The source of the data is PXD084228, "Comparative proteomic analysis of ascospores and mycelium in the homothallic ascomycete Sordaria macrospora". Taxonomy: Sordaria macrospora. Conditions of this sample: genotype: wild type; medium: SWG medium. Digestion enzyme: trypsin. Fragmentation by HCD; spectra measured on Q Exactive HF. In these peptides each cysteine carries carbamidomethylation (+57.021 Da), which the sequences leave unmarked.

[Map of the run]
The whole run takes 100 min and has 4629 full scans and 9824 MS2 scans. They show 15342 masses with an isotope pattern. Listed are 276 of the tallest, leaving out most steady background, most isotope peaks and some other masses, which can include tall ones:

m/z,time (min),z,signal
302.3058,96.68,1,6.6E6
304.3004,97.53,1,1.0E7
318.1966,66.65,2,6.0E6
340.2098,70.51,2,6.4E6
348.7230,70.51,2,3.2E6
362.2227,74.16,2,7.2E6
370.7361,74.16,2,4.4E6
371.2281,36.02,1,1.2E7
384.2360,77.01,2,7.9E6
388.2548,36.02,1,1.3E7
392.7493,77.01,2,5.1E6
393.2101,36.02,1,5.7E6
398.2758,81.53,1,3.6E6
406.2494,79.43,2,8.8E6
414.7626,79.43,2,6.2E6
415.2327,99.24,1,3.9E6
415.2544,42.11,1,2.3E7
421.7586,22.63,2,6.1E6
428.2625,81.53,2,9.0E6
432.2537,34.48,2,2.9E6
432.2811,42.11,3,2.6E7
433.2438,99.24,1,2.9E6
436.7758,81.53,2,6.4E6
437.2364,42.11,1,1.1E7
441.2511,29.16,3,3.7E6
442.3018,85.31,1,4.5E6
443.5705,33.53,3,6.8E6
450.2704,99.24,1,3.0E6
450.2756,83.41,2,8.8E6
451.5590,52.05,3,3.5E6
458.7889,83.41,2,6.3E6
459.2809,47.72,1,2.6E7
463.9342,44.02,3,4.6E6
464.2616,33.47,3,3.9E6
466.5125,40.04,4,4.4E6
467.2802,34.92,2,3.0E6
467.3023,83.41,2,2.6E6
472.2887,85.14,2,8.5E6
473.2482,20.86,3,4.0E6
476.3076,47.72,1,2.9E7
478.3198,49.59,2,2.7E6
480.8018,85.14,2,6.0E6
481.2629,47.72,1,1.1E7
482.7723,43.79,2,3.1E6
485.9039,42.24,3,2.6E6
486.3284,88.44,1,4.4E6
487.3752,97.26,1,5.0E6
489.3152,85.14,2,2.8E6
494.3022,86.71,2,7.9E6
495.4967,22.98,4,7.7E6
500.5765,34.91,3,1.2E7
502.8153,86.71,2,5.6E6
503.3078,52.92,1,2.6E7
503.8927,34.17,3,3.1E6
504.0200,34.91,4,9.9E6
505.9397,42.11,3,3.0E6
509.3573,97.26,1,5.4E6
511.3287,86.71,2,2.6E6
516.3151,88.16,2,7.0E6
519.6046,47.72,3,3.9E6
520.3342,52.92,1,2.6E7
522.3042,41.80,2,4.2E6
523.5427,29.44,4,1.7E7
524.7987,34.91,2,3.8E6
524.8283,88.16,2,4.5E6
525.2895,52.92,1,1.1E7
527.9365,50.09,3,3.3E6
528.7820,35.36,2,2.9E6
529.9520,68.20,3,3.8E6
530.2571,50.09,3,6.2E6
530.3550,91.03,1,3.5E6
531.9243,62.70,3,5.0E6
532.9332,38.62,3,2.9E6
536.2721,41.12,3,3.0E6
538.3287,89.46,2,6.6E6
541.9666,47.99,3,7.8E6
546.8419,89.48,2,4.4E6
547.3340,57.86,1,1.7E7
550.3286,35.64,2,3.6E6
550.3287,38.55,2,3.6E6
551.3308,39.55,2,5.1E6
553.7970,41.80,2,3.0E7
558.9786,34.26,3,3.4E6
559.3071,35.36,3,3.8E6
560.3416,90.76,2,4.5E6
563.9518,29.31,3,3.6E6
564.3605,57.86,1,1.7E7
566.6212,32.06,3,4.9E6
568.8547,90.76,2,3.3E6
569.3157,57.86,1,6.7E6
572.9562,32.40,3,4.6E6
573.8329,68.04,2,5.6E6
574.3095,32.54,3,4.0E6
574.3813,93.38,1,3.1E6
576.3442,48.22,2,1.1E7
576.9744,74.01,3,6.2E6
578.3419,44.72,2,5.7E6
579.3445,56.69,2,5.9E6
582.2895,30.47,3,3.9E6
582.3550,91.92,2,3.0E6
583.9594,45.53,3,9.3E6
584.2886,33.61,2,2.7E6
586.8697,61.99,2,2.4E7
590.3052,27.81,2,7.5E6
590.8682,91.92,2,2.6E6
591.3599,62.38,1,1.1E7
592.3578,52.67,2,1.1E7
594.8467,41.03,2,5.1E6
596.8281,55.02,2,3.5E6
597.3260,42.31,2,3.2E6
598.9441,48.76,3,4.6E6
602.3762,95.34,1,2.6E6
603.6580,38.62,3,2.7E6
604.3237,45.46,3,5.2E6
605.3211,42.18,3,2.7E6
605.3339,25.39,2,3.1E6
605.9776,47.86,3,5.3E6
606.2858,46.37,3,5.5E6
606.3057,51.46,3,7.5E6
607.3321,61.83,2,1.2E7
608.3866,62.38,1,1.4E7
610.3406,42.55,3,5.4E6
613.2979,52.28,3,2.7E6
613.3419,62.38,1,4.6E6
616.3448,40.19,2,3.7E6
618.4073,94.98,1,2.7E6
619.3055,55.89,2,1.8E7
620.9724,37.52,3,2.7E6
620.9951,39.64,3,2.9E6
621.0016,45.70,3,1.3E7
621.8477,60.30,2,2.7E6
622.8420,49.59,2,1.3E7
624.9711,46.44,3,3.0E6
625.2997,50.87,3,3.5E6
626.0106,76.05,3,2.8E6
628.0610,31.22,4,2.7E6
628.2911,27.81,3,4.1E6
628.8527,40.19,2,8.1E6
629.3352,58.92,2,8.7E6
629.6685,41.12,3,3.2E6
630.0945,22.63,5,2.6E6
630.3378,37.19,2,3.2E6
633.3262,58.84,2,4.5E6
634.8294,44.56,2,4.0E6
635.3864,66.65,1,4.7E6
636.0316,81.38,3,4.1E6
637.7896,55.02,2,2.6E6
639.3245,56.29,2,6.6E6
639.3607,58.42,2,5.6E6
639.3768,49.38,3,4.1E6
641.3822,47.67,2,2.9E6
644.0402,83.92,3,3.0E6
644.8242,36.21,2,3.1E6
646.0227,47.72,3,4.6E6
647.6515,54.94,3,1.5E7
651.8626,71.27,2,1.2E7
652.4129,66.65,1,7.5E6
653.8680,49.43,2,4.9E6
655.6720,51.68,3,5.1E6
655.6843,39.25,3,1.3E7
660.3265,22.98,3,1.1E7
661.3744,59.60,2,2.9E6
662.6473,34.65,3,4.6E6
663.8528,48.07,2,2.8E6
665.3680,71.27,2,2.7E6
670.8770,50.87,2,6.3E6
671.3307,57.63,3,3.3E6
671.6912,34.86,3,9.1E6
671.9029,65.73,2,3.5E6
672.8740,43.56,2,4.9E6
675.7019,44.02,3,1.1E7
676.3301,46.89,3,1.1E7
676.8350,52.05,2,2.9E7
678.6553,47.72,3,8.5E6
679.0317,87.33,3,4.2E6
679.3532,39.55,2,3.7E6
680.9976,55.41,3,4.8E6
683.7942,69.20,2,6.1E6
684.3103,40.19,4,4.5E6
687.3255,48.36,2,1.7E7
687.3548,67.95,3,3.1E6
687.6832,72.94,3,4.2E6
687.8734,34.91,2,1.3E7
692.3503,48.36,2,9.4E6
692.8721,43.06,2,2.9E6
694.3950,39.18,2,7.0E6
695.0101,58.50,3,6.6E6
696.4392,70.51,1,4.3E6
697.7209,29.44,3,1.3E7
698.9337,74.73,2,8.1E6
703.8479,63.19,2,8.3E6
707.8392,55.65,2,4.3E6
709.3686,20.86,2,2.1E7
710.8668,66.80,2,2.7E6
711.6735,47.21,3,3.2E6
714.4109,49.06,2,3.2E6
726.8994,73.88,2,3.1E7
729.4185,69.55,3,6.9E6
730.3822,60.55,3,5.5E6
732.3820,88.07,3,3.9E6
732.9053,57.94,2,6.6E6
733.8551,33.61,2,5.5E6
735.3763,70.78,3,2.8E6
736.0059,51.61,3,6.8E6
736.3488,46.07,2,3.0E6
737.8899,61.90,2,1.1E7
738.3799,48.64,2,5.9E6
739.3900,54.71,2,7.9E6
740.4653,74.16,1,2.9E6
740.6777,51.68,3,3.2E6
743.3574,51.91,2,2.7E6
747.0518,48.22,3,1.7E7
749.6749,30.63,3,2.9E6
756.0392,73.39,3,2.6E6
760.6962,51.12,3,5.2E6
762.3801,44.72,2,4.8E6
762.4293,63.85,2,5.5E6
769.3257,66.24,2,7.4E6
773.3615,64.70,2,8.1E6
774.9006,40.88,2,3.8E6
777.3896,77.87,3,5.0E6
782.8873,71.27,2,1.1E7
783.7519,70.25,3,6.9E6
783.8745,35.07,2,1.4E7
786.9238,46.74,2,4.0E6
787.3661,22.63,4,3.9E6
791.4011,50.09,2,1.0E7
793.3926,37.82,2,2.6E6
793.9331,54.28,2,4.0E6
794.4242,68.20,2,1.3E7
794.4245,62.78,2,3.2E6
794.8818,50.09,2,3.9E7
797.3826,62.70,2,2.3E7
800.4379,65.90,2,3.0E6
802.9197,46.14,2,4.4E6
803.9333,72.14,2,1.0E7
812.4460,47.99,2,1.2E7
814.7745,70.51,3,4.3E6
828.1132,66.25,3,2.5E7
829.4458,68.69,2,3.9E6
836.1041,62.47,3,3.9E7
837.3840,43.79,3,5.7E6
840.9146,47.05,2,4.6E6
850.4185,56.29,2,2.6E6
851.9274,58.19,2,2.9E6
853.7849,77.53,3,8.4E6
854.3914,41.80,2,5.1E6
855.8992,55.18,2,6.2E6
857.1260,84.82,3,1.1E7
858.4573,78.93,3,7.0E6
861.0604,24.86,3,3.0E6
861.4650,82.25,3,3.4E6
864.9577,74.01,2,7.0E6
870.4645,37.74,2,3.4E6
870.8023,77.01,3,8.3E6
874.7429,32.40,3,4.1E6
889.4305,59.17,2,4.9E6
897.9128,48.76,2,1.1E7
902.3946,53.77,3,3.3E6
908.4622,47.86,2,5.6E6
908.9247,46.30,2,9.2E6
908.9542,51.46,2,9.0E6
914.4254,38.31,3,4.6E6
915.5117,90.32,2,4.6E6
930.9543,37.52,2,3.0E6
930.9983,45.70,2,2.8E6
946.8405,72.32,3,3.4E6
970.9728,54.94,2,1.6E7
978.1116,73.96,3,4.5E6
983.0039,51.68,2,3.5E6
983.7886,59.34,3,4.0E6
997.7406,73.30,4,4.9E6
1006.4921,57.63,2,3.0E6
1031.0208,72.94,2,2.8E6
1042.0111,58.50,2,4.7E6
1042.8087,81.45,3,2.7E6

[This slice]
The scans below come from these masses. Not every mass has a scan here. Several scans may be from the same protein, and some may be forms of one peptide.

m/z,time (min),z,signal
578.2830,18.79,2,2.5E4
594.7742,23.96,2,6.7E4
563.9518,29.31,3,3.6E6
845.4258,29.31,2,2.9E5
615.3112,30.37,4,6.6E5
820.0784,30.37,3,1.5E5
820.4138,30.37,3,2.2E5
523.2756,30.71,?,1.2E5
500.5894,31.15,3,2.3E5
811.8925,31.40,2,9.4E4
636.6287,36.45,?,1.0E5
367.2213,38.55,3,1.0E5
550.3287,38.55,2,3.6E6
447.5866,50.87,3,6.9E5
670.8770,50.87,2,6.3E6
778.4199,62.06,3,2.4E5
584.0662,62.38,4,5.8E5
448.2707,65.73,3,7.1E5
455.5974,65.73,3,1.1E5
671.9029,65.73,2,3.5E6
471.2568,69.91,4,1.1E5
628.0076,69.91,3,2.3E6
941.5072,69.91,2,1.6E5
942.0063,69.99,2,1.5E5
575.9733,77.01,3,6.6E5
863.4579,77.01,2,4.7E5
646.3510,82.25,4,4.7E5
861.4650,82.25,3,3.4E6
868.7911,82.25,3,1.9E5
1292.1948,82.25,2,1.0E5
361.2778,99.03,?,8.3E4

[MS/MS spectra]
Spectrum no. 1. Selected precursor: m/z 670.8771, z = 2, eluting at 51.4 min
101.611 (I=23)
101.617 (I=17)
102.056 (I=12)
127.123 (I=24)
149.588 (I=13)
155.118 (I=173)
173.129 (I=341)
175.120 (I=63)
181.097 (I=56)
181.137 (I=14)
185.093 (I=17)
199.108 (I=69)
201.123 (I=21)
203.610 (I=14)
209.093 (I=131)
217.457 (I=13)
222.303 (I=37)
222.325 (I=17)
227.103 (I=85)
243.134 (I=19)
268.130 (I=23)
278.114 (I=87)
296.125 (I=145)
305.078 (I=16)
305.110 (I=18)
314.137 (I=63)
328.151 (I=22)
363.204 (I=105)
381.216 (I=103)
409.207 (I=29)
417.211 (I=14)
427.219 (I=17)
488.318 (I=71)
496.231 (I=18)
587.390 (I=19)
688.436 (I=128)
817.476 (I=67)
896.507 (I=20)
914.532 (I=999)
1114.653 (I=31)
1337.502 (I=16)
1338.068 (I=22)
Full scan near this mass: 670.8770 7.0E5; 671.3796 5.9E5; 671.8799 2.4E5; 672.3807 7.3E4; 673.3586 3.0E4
Plausible peptides:
* EPSIPETVSILR | firm
Assigned peaks: {"a1": 102.056, "SI-CO internal": 173.129, "y1": 175.120, "PS internal": 185.093, "a2": 199.108, "SI internal": 201.123, "b2-H2O": 209.093, "b2": 227.103, "b3-H2O": 296.125, "b3": 314.137, "PET internal": 328.151, "b4-H2O": 409.207, "b4": 427.219, "y4": 488.318, "y5": 587.390, "y6": 688.436, "y7": 817.476, "y8-H2O": 896.507, "y8": 914.532, "y10": 1114.653}

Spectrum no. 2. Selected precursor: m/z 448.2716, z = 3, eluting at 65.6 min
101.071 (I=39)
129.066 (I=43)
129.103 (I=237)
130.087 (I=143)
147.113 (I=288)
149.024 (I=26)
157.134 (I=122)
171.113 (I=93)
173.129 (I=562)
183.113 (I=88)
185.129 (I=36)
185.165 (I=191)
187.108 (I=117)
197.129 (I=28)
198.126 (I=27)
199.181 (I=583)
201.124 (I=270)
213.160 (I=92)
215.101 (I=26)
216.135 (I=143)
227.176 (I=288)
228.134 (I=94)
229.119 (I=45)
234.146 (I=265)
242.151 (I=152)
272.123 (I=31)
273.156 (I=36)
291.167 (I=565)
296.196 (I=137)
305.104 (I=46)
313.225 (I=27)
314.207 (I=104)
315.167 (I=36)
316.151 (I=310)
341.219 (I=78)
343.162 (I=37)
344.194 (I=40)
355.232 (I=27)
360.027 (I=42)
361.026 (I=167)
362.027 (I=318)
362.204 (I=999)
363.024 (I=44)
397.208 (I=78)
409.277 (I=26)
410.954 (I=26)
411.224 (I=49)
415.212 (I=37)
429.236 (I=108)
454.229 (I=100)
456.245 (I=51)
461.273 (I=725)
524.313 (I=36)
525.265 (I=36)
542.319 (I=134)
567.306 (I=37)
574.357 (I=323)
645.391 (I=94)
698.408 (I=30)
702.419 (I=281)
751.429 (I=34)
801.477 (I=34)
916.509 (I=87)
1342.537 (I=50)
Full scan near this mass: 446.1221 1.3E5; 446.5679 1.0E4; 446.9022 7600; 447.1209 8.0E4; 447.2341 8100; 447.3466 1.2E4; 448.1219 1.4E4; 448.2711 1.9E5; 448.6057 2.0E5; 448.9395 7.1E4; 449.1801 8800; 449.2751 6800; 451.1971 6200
Plausible peptides:
* LLSLDVGALVAGSK | firm
Assigned peaks: {"GA-CO internal": 101.071, "GA internal": 129.066, "y1-H2O": 129.103, "y1-NH3": 130.087, "y1": 147.113, "AL-CO internal": 157.134, "VA internal": 171.113, "LS-CO internal": 173.129, "LS-H2O internal": 183.113, "AL internal": 185.129, "LV-CO internal": 185.165, "DV-CO internal": 187.108, "a2": 199.181, "LS internal": 201.124, "LV internal": 213.160, "DV internal": 215.101, "y2-H2O": 216.135, "b2": 227.176, "VGA internal": 228.134, "LD internal": 229.119, "y2": 234.146, "GAL internal": 242.151, "DVG internal": 272.123, "y3-H2O": 273.156, "y3": 291.167, "b3-H2O": 296.196, "b3": 314.207, "VAGS internal": 315.167, "SLD internal": 316.151, "VGAL internal": 341.219, "DVGA internal": 343.162, "y4-H2O": 344.194, "ALVA internal": 355.232, "y4": 362.204, "b4-H2O": 409.277, "LSLD internal": 429.236, "y5": 461.273, "b5-H2O": 524.313, "b5": 542.319, "y6": 574.357, "y7": 645.391, "b7": 698.408, "y8": 702.419, "b8-H2O": 751.429, "y9": 801.477, "y10": 916.509}

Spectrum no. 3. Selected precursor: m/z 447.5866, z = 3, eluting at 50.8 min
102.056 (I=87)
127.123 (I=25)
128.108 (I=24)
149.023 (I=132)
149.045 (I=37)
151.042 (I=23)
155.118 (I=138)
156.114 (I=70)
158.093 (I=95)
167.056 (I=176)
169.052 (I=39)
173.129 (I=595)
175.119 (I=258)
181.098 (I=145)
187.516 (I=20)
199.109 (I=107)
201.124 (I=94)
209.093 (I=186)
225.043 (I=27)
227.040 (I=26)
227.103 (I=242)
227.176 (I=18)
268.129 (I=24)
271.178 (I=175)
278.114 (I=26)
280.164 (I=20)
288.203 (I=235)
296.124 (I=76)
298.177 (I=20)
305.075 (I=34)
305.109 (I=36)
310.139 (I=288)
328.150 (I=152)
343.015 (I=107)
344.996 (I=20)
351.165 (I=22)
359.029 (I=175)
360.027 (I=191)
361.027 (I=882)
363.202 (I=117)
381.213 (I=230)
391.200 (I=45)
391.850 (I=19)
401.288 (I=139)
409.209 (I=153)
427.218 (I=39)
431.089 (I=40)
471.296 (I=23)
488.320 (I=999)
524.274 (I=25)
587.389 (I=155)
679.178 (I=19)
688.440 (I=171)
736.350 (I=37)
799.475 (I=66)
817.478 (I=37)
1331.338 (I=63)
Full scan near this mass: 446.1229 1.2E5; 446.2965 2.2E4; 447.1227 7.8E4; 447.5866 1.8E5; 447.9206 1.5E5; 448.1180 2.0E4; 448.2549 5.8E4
The same neutral mass as scan 1, at another charge. The peaks in common include that scan's b2, b4, y1, y4, y5, y6 and y7.
Plausible peptides:
* EPSIPETVSILR | firm
Assigned peaks: {"a1": 102.056, "y1-NH3": 158.093, "SI-CO internal": 173.129, "y1": 175.119, "a2": 199.109, "SI internal": 201.124, "b2-H2O": 209.093, "b2": 227.103, "IL internal": 227.176, "y2-NH3": 271.178, "PSI-H2O internal": 280.164, "y2": 288.203, "b3-H2O": 296.124, "PSI internal": 298.177, "PET-H2O internal": 310.139, "PET internal": 328.150, "y3": 401.288, "b4-H2O": 409.209, "b4": 427.218, "y4-NH3": 471.296, "y4": 488.320, "b5": 524.274, "y5": 587.389, "y6": 688.440, "b7-H2O": 736.350, "y7-H2O": 799.475, "y7": 817.478}

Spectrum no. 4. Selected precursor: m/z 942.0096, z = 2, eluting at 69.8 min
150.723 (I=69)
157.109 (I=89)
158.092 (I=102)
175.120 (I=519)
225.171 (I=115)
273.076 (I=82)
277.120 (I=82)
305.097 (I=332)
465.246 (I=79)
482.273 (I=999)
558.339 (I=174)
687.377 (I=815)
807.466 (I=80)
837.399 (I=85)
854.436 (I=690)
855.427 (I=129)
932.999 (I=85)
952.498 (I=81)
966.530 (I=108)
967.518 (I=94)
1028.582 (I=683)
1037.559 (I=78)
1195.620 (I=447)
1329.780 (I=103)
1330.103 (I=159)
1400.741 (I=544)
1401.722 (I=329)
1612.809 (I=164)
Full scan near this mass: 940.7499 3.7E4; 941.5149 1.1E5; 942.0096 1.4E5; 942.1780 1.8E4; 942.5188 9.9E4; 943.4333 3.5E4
Plausible peptides:
* RLPDSAVDLIDEAAAAVR with an M+1 precursor | good
Assigned peaks: {"y1-H2O": 157.109, "y1-NH3": 158.092, "y1": 175.120, "b4-NH3": 465.246, "b4": 482.273, "y6": 558.339, "y7": 687.377, "b8-NH3": 837.399, "b8": 854.436, "precursor-NH3^2": 932.999, "b9": 967.518, "y10": 1028.582, "b11": 1195.620, "y14": 1400.741, "y16": 1612.809}

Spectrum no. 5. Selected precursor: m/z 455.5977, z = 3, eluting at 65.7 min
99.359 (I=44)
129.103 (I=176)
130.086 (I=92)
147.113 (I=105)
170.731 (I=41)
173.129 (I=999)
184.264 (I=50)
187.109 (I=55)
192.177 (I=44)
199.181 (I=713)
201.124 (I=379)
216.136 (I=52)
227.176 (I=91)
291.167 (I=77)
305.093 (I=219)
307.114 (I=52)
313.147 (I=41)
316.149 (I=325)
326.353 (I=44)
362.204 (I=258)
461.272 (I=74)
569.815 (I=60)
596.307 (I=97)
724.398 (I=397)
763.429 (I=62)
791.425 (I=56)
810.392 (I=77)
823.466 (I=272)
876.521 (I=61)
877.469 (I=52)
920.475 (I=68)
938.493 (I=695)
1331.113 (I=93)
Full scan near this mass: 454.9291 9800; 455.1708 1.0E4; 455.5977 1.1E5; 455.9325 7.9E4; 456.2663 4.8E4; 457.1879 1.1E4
Plausible peptides: unknown

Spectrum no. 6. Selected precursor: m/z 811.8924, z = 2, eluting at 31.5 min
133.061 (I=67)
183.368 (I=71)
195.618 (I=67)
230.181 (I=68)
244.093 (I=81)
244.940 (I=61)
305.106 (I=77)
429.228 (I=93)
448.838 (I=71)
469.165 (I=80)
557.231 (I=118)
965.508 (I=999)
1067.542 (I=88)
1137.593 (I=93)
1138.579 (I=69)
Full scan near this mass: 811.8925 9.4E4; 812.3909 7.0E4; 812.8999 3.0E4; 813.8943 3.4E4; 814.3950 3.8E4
Plausible peptides:
* DQQNATPGTSSTLFR | good
Assigned peaks: {"b2": 244.093, "b4-NH3": 469.165, "b5": 557.231, "y9": 965.508, "y11": 1137.593}

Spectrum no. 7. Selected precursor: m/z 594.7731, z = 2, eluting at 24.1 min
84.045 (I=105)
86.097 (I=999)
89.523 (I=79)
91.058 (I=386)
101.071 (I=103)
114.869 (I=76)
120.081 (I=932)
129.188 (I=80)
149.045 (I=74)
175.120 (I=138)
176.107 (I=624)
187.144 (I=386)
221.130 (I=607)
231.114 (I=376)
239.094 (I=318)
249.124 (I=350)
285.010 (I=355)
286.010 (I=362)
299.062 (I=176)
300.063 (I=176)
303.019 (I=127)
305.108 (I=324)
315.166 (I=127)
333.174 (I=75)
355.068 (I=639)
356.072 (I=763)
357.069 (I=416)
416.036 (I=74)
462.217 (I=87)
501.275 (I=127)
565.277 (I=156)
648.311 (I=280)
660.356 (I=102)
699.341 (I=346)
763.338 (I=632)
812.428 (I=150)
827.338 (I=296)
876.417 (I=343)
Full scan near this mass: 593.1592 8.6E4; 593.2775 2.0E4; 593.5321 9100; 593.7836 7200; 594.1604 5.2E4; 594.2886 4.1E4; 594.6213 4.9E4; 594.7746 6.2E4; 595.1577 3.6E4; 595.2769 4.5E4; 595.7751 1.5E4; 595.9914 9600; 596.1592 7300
Plausible peptides:
* FTIDM(+15.99)TAM(+15.99)AR | tentative
Assigned peaks: {"immonium L/I": 86.097, "immonium F": 120.081, "y1": 175.120, "a2": 221.130, "b2-H2O": 231.114, "b2": 249.124, "y5-CH4SO": 501.275, "y5": 565.277, "y6-CH4SO": 648.311, "y7-CH4SO": 763.338, "y7": 827.338}

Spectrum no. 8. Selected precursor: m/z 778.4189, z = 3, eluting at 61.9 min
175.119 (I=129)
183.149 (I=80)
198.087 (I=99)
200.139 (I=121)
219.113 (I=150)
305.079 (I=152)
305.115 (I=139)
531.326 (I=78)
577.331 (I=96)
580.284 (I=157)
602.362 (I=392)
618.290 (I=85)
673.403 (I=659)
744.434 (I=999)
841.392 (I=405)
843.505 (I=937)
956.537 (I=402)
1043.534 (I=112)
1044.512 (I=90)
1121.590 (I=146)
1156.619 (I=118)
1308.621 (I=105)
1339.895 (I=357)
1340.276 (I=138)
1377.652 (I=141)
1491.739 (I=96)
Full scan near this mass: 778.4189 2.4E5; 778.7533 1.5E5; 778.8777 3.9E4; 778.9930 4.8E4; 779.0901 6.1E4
Plausible peptides:
* YEVHHGVNIADAAIVAAATLAAR | good
Assigned peaks: {"y1": 175.119, "y5": 531.326, "y6": 602.362, "b11^2": 618.290, "y7": 673.403, "y8": 744.434, "y9": 843.505, "b13": 1377.652}

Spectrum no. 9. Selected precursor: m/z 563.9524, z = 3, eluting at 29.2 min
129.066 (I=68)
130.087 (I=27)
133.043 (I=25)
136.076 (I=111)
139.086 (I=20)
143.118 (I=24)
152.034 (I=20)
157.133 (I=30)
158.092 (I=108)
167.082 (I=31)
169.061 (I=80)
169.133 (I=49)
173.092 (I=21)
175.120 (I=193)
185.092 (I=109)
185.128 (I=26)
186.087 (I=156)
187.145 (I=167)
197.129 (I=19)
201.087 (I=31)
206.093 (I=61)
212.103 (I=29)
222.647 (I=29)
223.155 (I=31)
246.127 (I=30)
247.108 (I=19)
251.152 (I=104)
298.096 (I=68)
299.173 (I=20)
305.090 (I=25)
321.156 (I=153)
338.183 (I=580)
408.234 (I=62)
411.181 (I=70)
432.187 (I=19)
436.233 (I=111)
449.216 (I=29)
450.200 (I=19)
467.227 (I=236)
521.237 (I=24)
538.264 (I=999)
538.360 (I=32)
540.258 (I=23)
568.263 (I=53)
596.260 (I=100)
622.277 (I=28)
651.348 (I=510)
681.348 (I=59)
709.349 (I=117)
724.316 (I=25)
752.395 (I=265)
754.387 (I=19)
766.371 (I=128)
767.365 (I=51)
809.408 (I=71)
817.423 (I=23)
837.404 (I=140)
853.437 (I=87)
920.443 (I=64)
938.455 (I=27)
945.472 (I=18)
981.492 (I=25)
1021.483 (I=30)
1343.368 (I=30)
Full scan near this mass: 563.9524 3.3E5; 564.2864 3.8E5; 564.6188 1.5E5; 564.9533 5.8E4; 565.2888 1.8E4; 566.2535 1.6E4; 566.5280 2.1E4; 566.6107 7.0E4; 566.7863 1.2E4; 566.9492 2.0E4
Plausible peptides:
* GQLHCIGATTLAEYR | firm
Assigned peaks: {"GA internal": 129.066, "immonium C(cam)": 133.043, "immonium Y": 136.076, "LA-CO internal": 157.133, "a2": 158.092, "b2-NH3": 169.061, "AT internal": 173.092, "y1": 175.120, "LA internal": 185.128, "b2": 186.087, "AE internal": 201.087, "LH-CO internal": 223.155, "LH internal": 251.152, "HC internal": 298.096, "b3": 299.173, "y2-NH3": 321.156, "y2": 338.183, "a4": 408.234, "LHC internal": 411.181, "b4": 436.233, "y3-H2O": 449.216, "y3-NH3": 450.200, "y3": 467.227, "y4-NH3": 521.237, "y4": 538.264, "a5": 568.263, "b5": 596.260, "y5": 651.348, "a6": 681.348, "b6": 709.349, "y6": 752.395, "b7": 766.371, "a8": 809.408, "b8": 837.404, "y7": 853.437, "b9-H2O": 920.443, "b9": 938.455, "y9": 981.492, "b10-H2O": 1021.483}

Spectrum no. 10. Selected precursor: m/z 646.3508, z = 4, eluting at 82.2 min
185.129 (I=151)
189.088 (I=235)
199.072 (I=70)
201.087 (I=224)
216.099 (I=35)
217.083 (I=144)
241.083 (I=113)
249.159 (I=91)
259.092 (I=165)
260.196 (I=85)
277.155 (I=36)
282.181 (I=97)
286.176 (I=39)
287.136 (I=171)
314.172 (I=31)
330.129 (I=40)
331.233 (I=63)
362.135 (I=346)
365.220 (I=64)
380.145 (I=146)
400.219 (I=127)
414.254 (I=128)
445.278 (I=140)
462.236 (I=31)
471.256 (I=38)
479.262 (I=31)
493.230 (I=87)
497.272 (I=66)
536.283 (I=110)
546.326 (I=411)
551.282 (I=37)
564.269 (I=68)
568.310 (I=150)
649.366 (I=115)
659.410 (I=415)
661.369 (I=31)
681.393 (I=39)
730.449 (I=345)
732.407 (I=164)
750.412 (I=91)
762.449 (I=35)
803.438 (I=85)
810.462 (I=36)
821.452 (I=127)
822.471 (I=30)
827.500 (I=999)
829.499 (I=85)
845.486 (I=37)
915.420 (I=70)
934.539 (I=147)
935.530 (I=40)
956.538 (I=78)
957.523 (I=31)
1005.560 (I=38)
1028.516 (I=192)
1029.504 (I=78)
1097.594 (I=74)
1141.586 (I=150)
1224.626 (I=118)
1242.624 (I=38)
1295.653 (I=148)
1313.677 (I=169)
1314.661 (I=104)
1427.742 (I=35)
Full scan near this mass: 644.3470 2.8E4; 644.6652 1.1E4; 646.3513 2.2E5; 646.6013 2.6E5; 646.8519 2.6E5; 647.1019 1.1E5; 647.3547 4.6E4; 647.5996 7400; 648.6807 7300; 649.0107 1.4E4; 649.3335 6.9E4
Plausible peptides:
* DTYIAVDHLITALAEEPAITNALK | firm
Assigned peaks: {"IA internal": 185.129, "a2": 189.088, "b2-H2O": 199.072, "AE internal": 201.087, "TN internal": 216.099, "b2": 217.083, "EE-H2O internal": 241.083, "YI-CO internal": 249.159, "EE internal": 259.092, "y2": 260.196, "YI internal": 277.155, "PAI internal": 282.181, "ITA internal": 286.176, "TNA internal": 287.136, "LAE internal": 314.172, "AEE internal": 330.129, "y3": 331.233, "b3-H2O": 362.135, "b3": 380.145, "AITN internal": 400.219, "y8^2": 414.254, "y4": 445.278, "DHLI internal": 479.262, "b4": 493.230, "PAITN internal": 497.272, "y5": 546.326, "b5": 564.269, "PAITNA internal": 568.310, "y6": 659.410, "y7": 730.449, "y8-NH3": 810.462, "y8": 827.500, "b8": 915.420, "y9": 956.538, "b9": 1028.516, "b10": 1141.586, "b11-H2O": 1224.626, "b11": 1242.624, "b12-H2O": 1295.653, "b12": 1313.677}

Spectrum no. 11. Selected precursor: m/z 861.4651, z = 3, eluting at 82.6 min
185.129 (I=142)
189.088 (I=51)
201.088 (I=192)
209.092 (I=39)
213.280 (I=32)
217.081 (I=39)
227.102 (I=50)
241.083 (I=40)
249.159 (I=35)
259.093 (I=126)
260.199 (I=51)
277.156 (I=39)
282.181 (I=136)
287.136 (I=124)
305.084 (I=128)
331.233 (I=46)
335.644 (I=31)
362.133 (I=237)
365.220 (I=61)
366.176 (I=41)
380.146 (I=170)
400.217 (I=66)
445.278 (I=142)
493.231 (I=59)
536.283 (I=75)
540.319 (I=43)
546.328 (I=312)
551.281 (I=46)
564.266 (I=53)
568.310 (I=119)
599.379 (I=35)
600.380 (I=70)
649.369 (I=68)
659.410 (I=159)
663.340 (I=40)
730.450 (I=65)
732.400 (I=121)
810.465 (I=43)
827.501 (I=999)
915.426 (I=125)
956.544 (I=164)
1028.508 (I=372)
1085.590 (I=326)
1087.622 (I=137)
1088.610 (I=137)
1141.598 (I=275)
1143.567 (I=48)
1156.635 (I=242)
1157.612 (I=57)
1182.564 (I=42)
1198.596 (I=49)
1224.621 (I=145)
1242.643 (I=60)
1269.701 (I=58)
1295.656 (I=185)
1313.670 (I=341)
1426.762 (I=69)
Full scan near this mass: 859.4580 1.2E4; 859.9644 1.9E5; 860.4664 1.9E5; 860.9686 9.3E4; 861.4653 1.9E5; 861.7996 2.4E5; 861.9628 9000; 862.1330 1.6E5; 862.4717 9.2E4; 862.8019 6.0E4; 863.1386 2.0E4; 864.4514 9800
Same neutral mass as scan 10, in a different charge state and at about the same time. Recurring here: scan 10's y2, y3, y4, y5, y6, y7, y8 and y9.
Plausible peptides:
* DTYIAVDHLITALAEEPAITNALK | firm
Assigned peaks: {"IA internal": 185.129, "a2": 189.088, "AE internal": 201.088, "EP-H2O internal": 209.092, "b2": 217.081, "EP internal": 227.102, "EE-H2O internal": 241.083, "YI-CO internal": 249.159, "EE internal": 259.093, "y2": 260.199, "YI internal": 277.156, "PAI internal": 282.181, "TNA internal": 287.136, "y3": 331.233, "b3-H2O": 362.133, "DHL internal": 366.176, "b3": 380.146, "AITN internal": 400.217, "y4": 445.278, "b4": 493.231, "y5": 546.328, "b5": 564.266, "PAITNA internal": 568.310, "y6": 659.410, "b6": 663.340, "y7": 730.450, "y8-NH3": 810.465, "y8": 827.501, "b8": 915.426, "y9": 956.544, "b9": 1028.508, "y10": 1085.590, "b10": 1141.598, "y11": 1156.635, "b11-H2O": 1224.621, "b11": 1242.643, "y12": 1269.701, "b12-H2O": 1295.656, "b12": 1313.670, "b13": 1426.762}

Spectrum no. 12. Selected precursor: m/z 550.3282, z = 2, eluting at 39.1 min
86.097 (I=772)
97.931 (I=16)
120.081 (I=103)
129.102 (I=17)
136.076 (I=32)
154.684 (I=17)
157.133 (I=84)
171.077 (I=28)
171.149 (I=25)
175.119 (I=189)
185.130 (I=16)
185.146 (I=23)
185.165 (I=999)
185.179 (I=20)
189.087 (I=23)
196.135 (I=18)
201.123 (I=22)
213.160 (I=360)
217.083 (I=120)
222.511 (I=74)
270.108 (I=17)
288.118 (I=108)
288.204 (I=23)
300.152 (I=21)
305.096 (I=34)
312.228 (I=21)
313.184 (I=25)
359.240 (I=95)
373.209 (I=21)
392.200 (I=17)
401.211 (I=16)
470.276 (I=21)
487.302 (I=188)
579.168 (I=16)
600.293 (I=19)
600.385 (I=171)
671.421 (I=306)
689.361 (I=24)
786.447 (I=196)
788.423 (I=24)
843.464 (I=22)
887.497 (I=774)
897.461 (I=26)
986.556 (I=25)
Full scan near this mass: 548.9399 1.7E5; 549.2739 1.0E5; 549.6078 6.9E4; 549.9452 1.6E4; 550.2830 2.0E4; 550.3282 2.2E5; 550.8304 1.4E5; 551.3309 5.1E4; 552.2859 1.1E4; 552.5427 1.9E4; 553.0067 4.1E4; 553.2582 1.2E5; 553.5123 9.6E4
Plausible peptides:
* LVTDAIQAIR | firm
Assigned peaks: {"immonium L/I": 86.097, "AI-CO internal": 157.133, "y1": 175.119, "AI internal": 185.130, "a2": 185.165, "TD-CO internal": 189.087, "VT internal": 201.123, "b2": 213.160, "TD internal": 217.083, "TDA-H2O internal": 270.108, "TDA internal": 288.118, "y2": 288.204, "y3": 359.240, "y4-NH3": 470.276, "y4": 487.302, "y5": 600.385, "y6": 671.421, "y7": 786.447, "y8": 887.497}

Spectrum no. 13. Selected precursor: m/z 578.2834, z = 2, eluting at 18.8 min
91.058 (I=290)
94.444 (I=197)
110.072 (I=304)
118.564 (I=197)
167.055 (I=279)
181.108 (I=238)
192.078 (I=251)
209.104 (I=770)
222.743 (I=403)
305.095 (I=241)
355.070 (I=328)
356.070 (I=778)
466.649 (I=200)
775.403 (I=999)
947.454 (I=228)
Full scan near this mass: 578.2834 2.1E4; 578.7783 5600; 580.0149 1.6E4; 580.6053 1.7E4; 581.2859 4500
Plausible peptides:
* AHGDPQLFDR | tentative
Assigned peaks: {"immonium H": 110.072, "a2": 181.108, "b2": 209.104, "y6": 775.403, "y8": 947.454}

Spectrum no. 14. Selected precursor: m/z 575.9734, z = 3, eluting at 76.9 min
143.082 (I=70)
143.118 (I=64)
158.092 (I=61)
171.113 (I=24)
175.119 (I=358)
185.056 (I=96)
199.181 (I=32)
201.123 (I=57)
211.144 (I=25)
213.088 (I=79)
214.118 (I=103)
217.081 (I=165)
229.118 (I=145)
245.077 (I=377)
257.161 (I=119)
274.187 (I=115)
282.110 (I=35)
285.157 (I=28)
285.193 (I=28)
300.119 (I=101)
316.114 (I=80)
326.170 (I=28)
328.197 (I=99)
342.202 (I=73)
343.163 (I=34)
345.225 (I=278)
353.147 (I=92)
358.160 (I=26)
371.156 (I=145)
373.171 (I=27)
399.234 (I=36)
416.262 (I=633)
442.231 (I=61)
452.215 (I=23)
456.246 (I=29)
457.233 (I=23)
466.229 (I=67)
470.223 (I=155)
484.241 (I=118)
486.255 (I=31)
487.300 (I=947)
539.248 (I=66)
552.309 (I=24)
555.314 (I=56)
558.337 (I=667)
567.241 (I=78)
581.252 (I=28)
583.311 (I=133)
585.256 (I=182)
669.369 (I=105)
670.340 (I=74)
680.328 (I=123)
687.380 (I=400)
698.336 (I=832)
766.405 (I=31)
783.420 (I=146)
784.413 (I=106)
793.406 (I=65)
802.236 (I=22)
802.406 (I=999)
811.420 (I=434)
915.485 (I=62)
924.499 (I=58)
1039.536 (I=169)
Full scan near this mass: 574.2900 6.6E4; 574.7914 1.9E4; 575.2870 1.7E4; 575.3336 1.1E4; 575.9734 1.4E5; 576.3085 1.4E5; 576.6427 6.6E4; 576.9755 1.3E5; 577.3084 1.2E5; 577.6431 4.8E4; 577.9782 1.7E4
Plausible peptides:
* LPDSAVDLIDEAAAAVR | firm
Assigned peaks: {"AA internal": 143.082, "AV-CO internal": 143.118, "y1-NH3": 158.092, "AV internal": 171.113, "y1": 175.119, "DL-CO internal": 201.123, "b2": 211.144, "PD internal": 213.088, "AAA internal": 214.118, "DE-CO internal": 217.081, "DL internal": 229.118, "DE internal": 245.077, "y2-NH3": 257.161, "y2": 274.187, "PDS-H2O internal": 282.110, "AAAA internal": 285.157, "PDS internal": 300.119, "DEA internal": 316.114, "b3": 326.170, "y3-NH3": 328.197, "DLI internal": 342.202, "EAAA internal": 343.163, "y3": 345.225, "IDE internal": 358.160, "PDSA internal": 371.156, "DSAV internal": 373.171, "y4-NH3": 399.234, "y4": 416.262, "a5": 456.246, "DLID internal": 457.233, "b5-H2O": 466.229, "PDSAV internal": 470.223, "b5": 484.241, "y5": 487.300, "a6": 555.314, "y6": 558.337, "b6": 583.311, "PDSAVD internal": 585.256, "y7-H2O": 669.369, "a7": 670.340, "b7-H2O": 680.328, "y7": 687.380, "b7": 698.336, "a8": 783.420, "b8-H2O": 793.406, "y8": 802.406, "b8": 811.420, "y9": 915.485, "b9": 924.499, "b10": 1039.536}

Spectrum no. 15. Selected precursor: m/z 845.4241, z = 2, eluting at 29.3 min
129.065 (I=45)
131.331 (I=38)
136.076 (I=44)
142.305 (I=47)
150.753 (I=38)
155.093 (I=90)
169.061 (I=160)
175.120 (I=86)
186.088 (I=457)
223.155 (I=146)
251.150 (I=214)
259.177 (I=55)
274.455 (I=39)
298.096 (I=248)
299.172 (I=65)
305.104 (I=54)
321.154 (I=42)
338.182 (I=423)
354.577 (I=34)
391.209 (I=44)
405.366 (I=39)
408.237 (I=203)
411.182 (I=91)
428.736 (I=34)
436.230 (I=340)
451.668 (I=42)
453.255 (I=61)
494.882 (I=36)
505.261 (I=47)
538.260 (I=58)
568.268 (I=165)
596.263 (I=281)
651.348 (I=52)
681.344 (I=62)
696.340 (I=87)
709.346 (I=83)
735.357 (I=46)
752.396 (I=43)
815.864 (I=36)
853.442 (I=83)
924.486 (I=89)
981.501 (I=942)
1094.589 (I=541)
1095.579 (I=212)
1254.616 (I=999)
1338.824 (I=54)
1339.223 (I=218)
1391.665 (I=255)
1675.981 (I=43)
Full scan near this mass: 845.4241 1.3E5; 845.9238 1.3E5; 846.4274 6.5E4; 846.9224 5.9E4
Same neutral mass as scan 9, at another charge and at about the same time. Shared peaks include scan 9's b6, y1, y2, y4, y5, y6, y7 and y9.
Plausible peptides:
* GQLHCIGATTLAEYR | firm
Assigned peaks: {"GA internal": 129.065, "immonium Y": 136.076, "b2-NH3": 169.061, "y1": 175.120, "b2": 186.088, "LH-CO internal": 223.155, "LH internal": 251.150, "HC internal": 298.096, "b3": 299.172, "y2-NH3": 321.154, "y2": 338.182, "a4": 408.237, "LHC internal": 411.182, "b4": 436.230, "y4": 538.260, "a5": 568.268, "b5": 596.263, "y5": 651.348, "y12^2": 696.340, "b6": 709.346, "y6": 752.396, "y7": 853.442, "y8": 924.486, "y9": 981.501, "y10": 1094.589, "y11": 1254.616, "y12": 1391.665}

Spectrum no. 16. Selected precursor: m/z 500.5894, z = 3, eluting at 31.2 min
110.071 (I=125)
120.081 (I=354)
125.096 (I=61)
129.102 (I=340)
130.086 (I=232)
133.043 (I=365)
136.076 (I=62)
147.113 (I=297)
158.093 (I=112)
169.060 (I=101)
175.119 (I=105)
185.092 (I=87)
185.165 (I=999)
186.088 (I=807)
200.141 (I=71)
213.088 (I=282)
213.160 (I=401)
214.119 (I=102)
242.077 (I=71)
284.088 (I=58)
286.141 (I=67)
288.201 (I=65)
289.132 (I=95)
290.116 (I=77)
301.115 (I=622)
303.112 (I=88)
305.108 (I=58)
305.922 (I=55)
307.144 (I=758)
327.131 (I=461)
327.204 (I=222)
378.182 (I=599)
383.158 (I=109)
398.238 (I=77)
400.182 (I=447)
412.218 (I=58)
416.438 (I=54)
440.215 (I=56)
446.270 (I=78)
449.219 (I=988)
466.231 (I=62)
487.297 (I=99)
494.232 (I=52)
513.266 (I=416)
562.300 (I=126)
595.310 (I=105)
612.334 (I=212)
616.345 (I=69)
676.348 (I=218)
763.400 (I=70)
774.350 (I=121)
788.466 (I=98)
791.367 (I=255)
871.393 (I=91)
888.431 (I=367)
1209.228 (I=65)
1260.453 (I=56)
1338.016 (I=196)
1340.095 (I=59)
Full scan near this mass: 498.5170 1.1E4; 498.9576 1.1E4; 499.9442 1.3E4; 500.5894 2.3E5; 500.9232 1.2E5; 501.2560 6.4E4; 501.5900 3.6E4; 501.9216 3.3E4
Plausible peptides:
* IVNADVPDNLAACK | firm
Assigned peaks: {"y1-H2O": 129.102, "y1-NH3": 130.086, "immonium C(cam)": 133.043, "y1": 147.113, "NA-CO internal": 158.093, "PD-CO internal": 185.092, "a2": 185.165, "NA internal": 186.088, "PD internal": 213.088, "b2": 213.160, "VN internal": 214.119, "ADV internal": 286.141, "y2-H2O": 289.132, "y2-NH3": 290.116, "NAD internal": 301.115, "AAC internal": 303.112, "y2": 307.144, "PDN internal": 327.131, "b3": 327.204, "y3": 378.182, "b4": 398.238, "VNAD internal": 400.182, "PDNL internal": 440.215, "y4": 449.219, "b5": 513.266, "y5": 562.300, "b6-NH3": 595.310, "b6": 612.334, "y6": 676.348, "y7-NH3": 774.350, "y7": 791.367, "y8-NH3": 871.393, "y8": 888.431}

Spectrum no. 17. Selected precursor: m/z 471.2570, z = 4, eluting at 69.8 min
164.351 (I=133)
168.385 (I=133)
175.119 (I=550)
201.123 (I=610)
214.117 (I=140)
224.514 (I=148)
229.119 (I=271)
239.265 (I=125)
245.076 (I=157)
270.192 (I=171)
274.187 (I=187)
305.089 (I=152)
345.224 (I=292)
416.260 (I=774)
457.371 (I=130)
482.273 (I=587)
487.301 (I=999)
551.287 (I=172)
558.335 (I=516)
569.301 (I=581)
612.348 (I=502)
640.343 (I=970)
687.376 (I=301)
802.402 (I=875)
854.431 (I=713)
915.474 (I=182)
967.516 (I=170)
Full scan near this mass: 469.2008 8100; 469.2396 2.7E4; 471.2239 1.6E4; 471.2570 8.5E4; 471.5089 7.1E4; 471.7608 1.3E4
Against scan 14, this peptide measures about 156.10 Da heavier. Shared peaks include scan 14's y1, y2, y3, y4, y5, y6, y7 and y8. Shifted by that mass: scan 14's b3 to 482.273 (b4 here), b5 to 640.343 (b6 here), b7 to 854.431 (b8 here), b8 to 967.516 (b9 here).
Plausible peptides:
* RLPDSAVDLIDEAAAAVR | firm
Assigned peaks: {"y1": 175.119, "DL-CO internal": 201.123, "AAA internal": 214.117, "DL internal": 229.119, "DE internal": 245.076, "b2": 270.192, "y2": 274.187, "y3": 345.224, "y4": 416.260, "b4": 482.273, "y5": 487.301, "b5-H2O": 551.287, "y6": 558.335, "b5": 569.301, "a6": 612.348, "b6": 640.343, "y7": 687.376, "y8": 802.402, "b8": 854.431, "b9": 967.516}

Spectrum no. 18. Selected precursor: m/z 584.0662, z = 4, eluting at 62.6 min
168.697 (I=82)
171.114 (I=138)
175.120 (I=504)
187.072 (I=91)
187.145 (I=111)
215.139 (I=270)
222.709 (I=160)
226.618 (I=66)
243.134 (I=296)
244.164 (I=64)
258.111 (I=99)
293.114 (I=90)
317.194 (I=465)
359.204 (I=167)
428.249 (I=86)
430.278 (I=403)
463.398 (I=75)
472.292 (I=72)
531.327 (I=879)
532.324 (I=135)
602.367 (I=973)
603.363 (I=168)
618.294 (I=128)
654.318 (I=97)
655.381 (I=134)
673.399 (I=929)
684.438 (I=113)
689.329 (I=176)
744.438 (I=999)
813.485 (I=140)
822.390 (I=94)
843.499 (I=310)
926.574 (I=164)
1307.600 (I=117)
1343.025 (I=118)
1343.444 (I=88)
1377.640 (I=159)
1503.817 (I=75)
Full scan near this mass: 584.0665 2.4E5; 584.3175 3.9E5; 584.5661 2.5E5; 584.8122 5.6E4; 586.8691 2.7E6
The same neutral mass as scan 8, at another charge. Recurring here: scan 8's b11^2, b13, y1, y5, y6, y7, y8 and y9.
Plausible peptides:
* YEVHHGVNIADAAIVAAATLAAR | firm
Assigned peaks: {"VA internal": 171.114, "y1": 175.120, "AD internal": 187.072, "TL-CO internal": 187.145, "TL internal": 215.139, "ADA internal": 258.111, "b2": 293.114, "y3": 317.194, "y4": 430.278, "y5": 531.327, "y6": 602.367, "b11^2": 618.294, "y7-H2O": 655.381, "y7": 673.399, "b13^2": 689.329, "y8": 744.438, "b7": 822.390, "y9": 843.499, "b13": 1377.640}

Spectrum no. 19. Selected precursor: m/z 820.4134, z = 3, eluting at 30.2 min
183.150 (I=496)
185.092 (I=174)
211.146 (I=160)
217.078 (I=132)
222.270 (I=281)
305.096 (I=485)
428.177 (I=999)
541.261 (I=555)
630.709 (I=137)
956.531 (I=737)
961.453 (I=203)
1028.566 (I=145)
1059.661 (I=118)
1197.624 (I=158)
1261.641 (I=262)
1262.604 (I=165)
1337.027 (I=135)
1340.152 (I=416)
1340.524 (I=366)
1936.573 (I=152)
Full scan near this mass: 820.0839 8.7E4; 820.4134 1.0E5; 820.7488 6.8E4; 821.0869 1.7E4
Plausible peptides:
* LPSQDPPPEHVSM(+15.99)APSFHTVLR with an M+1 precursor | tentative
Assigned peaks: {"a2": 183.150, "b2": 211.146, "PSQD internal": 428.177, "b5": 541.261, "y8": 956.531, "b9": 961.453, "y11": 1261.641}

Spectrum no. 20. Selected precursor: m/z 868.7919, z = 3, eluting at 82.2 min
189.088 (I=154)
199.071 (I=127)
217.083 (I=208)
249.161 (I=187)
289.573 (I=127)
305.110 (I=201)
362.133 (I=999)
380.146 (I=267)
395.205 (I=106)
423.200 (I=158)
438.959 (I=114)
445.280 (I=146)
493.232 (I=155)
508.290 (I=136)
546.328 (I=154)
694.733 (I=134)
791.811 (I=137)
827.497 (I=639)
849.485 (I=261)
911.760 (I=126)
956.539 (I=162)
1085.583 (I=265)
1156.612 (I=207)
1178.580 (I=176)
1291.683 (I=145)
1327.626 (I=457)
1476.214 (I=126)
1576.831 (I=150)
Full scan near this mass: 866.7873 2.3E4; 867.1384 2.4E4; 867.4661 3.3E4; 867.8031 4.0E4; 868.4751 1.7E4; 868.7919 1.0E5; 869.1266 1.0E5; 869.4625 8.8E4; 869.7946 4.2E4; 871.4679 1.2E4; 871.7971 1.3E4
Plausible peptides:
* DTYIAVDHLITALAEEPAITNALK plus a sodium ion in place of a proton (+21.982 Da), site not determined | tentative
Assigned peaks: {"a2": 189.088, "b2-H2O": 199.071, "b2": 217.083, "b3-H2O": 362.133, "b3": 380.146, "AVDH internal": 423.200, "y4": 445.280, "b4": 493.232, "y5": 546.328, "y8": 827.497, "y9": 956.539, "y11": 1178.580, "y12": 1291.683, "y15": 1576.831}

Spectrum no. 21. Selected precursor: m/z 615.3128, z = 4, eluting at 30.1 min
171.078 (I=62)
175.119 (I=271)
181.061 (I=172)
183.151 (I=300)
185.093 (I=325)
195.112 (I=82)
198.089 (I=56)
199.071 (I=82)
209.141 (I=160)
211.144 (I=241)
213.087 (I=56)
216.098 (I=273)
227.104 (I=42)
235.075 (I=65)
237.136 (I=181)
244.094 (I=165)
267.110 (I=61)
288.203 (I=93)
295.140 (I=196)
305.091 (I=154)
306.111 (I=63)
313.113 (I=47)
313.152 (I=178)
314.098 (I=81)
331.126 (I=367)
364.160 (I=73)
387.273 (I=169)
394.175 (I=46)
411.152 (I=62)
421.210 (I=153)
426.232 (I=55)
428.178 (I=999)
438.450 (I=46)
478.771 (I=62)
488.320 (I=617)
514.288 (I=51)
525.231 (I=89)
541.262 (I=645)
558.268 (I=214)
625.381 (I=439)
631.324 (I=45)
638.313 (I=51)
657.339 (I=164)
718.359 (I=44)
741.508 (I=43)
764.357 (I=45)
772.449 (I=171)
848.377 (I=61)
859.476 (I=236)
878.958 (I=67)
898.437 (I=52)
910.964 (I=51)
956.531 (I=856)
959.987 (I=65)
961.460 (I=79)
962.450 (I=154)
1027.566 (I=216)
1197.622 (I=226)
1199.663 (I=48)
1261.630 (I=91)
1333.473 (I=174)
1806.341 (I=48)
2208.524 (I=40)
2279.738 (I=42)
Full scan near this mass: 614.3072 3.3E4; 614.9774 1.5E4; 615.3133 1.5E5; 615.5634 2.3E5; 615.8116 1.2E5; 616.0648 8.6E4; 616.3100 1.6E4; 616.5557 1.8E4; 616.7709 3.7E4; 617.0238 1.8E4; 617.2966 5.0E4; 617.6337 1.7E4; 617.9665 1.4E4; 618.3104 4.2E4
Plausible peptides:
* LPSQDPPPEHVSM(+15.99)APSFHTVLR | firm
Assigned peaks: {"y1": 175.119, "a2": 183.151, "PS internal": 185.093, "PP internal": 195.112, "SQ-H2O internal": 198.089, "HV-CO internal": 209.141, "b2": 211.144, "DP internal": 213.087, "SQ internal": 216.098, "PE internal": 227.104, "SM(+15.99) internal": 235.075, "HV internal": 237.136, "QD internal": 244.094, "EH internal": 267.110, "y2": 288.203, "PSQ-H2O internal": 295.140, "SM(+15.99)A internal": 306.111, "SQD-H2O internal": 313.113, "PSQ internal": 313.152, "SQD internal": 331.126, "PEH internal": 364.160, "y3": 387.273, "y11^3": 421.210, "b4": 426.232, "PSQD internal": 428.178, "y8^2": 478.771, "y4": 488.320, "y9^2": 514.288, "PSQDP internal": 525.231, "b5": 541.262, "PPPEH internal": 558.268, "y5": 625.381, "y11^2": 631.324, "b6": 638.313, "PPPEHV internal": 657.339, "y6": 772.449, "y7": 859.476, "y16-CH4SO^2": 878.958, "y16^2": 910.964, "y8": 956.531, "b9": 961.460, "y9": 1027.566, "y11": 1261.630}

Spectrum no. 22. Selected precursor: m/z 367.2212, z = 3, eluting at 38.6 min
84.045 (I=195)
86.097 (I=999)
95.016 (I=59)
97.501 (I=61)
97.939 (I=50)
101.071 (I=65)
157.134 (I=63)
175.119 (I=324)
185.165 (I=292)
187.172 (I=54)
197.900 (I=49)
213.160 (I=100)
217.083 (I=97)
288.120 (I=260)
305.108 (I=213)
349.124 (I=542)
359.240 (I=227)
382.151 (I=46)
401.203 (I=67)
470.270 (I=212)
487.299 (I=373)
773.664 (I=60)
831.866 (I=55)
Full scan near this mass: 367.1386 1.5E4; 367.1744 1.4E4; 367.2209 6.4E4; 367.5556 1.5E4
The same neutral mass as scan 12, at another charge and at about the same time. Recurring here: that scan's b2, y1, y3 and y4.
Plausible peptides:
* LVTDAIQAIR | good
Assigned peaks: {"immonium Q-NH3": 84.045, "immonium L/I": 86.097, "immonium Q": 101.071, "y1": 175.119, "a2": 185.165, "b2": 213.160, "TD internal": 217.083, "TDA internal": 288.120, "y3": 359.240, "TDAI internal": 401.203, "y4-NH3": 470.270, "y4": 487.299}

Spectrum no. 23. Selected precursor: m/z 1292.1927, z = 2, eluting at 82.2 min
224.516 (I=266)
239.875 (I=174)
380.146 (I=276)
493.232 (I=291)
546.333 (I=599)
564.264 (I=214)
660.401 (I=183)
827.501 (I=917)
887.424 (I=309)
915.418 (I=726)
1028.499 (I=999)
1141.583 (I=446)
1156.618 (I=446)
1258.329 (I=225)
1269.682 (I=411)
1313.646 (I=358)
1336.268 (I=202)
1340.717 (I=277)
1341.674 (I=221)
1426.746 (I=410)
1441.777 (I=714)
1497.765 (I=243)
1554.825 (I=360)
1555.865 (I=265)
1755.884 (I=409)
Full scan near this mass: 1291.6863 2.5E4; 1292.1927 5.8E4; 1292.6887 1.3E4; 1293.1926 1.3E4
Plausible peptides:
* DTYIAVDHLITALAEEPAITNALK with an M+1 precursor | firm
Assigned peaks: {"b3": 380.146, "b4": 493.232, "y5": 546.333, "b5": 564.264, "y8": 827.501, "a8": 887.424, "b8": 915.418, "b9": 1028.499, "b10": 1141.583, "y11": 1156.618, "y12": 1269.682, "y13": 1340.717, "b13": 1426.746, "y14": 1441.777, "b14": 1497.765, "b16": 1755.884}

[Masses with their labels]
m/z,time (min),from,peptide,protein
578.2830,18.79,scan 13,AHGDPQLFDR (uncertain),"Clp R domain-containing protein (A0A8S8ZQW4), if the peptide is right"
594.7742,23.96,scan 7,FTIDM(+15.99)TAM(+15.99)AR (uncertain),"Clp R domain-containing protein (A0A8S8ZQW4), if the peptide is right"
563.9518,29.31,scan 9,GQLHCIGATTLAEYR,Clp R domain-containing protein (A0A8S8ZQW4)
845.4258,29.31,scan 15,GQLHCIGATTLAEYR,Clp R domain-containing protein (A0A8S8ZQW4)
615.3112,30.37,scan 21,LPSQDPPPEHVSM(+15.99)APSFHTVLR,Clp R domain-containing protein (A0A8S8ZQW4)
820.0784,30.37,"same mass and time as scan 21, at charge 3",LPSQDPPPEHVSM(+15.99)APSFHTVLR,Clp R domain-containing protein (A0A8S8ZQW4)
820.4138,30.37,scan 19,LPSQDPPPEHVSM(+15.99)APSFHTVLR with an M+1 precursor (uncertain),"Clp R domain-containing protein (A0A8S8ZQW4), if the peptide is right"
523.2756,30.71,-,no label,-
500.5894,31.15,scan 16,IVNADVPDNLAACK,Clp R domain-containing protein (A0A8S8ZQW4)
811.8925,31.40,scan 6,DQQNATPGTSSTLFR,Clp R domain-containing protein (A0A8S8ZQW4)
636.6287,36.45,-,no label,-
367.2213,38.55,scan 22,LVTDAIQAIR,Clp R domain-containing protein (A0A8S8ZQW4)
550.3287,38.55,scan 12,LVTDAIQAIR,Clp R domain-containing protein (A0A8S8ZQW4)
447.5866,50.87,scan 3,EPSIPETVSILR,Clp R domain-containing protein (A0A8S8ZQW4)
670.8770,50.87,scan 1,EPSIPETVSILR,Clp R domain-containing protein (A0A8S8ZQW4)
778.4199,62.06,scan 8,YEVHHGVNIADAAIVAAATLAAR,Clp R domain-containing protein (A0A8S8ZQW4)
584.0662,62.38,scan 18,YEVHHGVNIADAAIVAAATLAAR,Clp R domain-containing protein (A0A8S8ZQW4)
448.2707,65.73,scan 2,LLSLDVGALVAGSK,Clp R domain-containing protein (A0A8S8ZQW4)
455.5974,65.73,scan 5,no label,-
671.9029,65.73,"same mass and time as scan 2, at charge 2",LLSLDVGALVAGSK,Clp R domain-containing protein (A0A8S8ZQW4)
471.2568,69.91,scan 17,RLPDSAVDLIDEAAAAVR,Clp R domain-containing protein (A0A8S8ZQW4)
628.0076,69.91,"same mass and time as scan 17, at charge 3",RLPDSAVDLIDEAAAAVR,Clp R domain-containing protein (A0A8S8ZQW4)
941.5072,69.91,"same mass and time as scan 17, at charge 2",RLPDSAVDLIDEAAAAVR,Clp R domain-containing protein (A0A8S8ZQW4)
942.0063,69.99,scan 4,RLPDSAVDLIDEAAAAVR with an M+1 precursor,Clp R domain-containing protein (A0A8S8ZQW4)
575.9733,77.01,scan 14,LPDSAVDLIDEAAAAVR,Clp R domain-containing protein (A0A8S8ZQW4)
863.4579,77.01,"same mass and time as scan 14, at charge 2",LPDSAVDLIDEAAAAVR,Clp R domain-containing protein (A0A8S8ZQW4)
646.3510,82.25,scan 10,DTYIAVDHLITALAEEPAITNALK,Clp R domain-containing protein (A0A8S8ZQW4)
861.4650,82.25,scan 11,DTYIAVDHLITALAEEPAITNALK,Clp R domain-containing protein (A0A8S8ZQW4)
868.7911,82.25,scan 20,"DTYIAVDHLITALAEEPAITNALK and a sodium ion in place of a proton (+21.982 Da), position not fixed by the fragments (only a guess)","Clp R domain-containing protein (A0A8S8ZQW4), if the peptide is right"
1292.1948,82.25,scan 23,DTYIAVDHLITALAEEPAITNALK with an M+1 precursor,Clp R domain-containing protein (A0A8S8ZQW4)
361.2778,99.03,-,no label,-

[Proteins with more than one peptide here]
- Scans 1, 2, 3, 4, 6, 8, 9, 10, 11, 12, 14, 15, 16, 17, 18, 21, 22 and 23: 11 peptides of Clp R domain-containing protein (SMACR_08097, A0A8S8ZQW4). These scans cover residues 49-63, 87-108, 119-142, 151-160, 241-268, 325-339, 359-370, 376-398 and 404-421 of its 926 residues. Scans 7, 13, 19 and 20 may belong here too.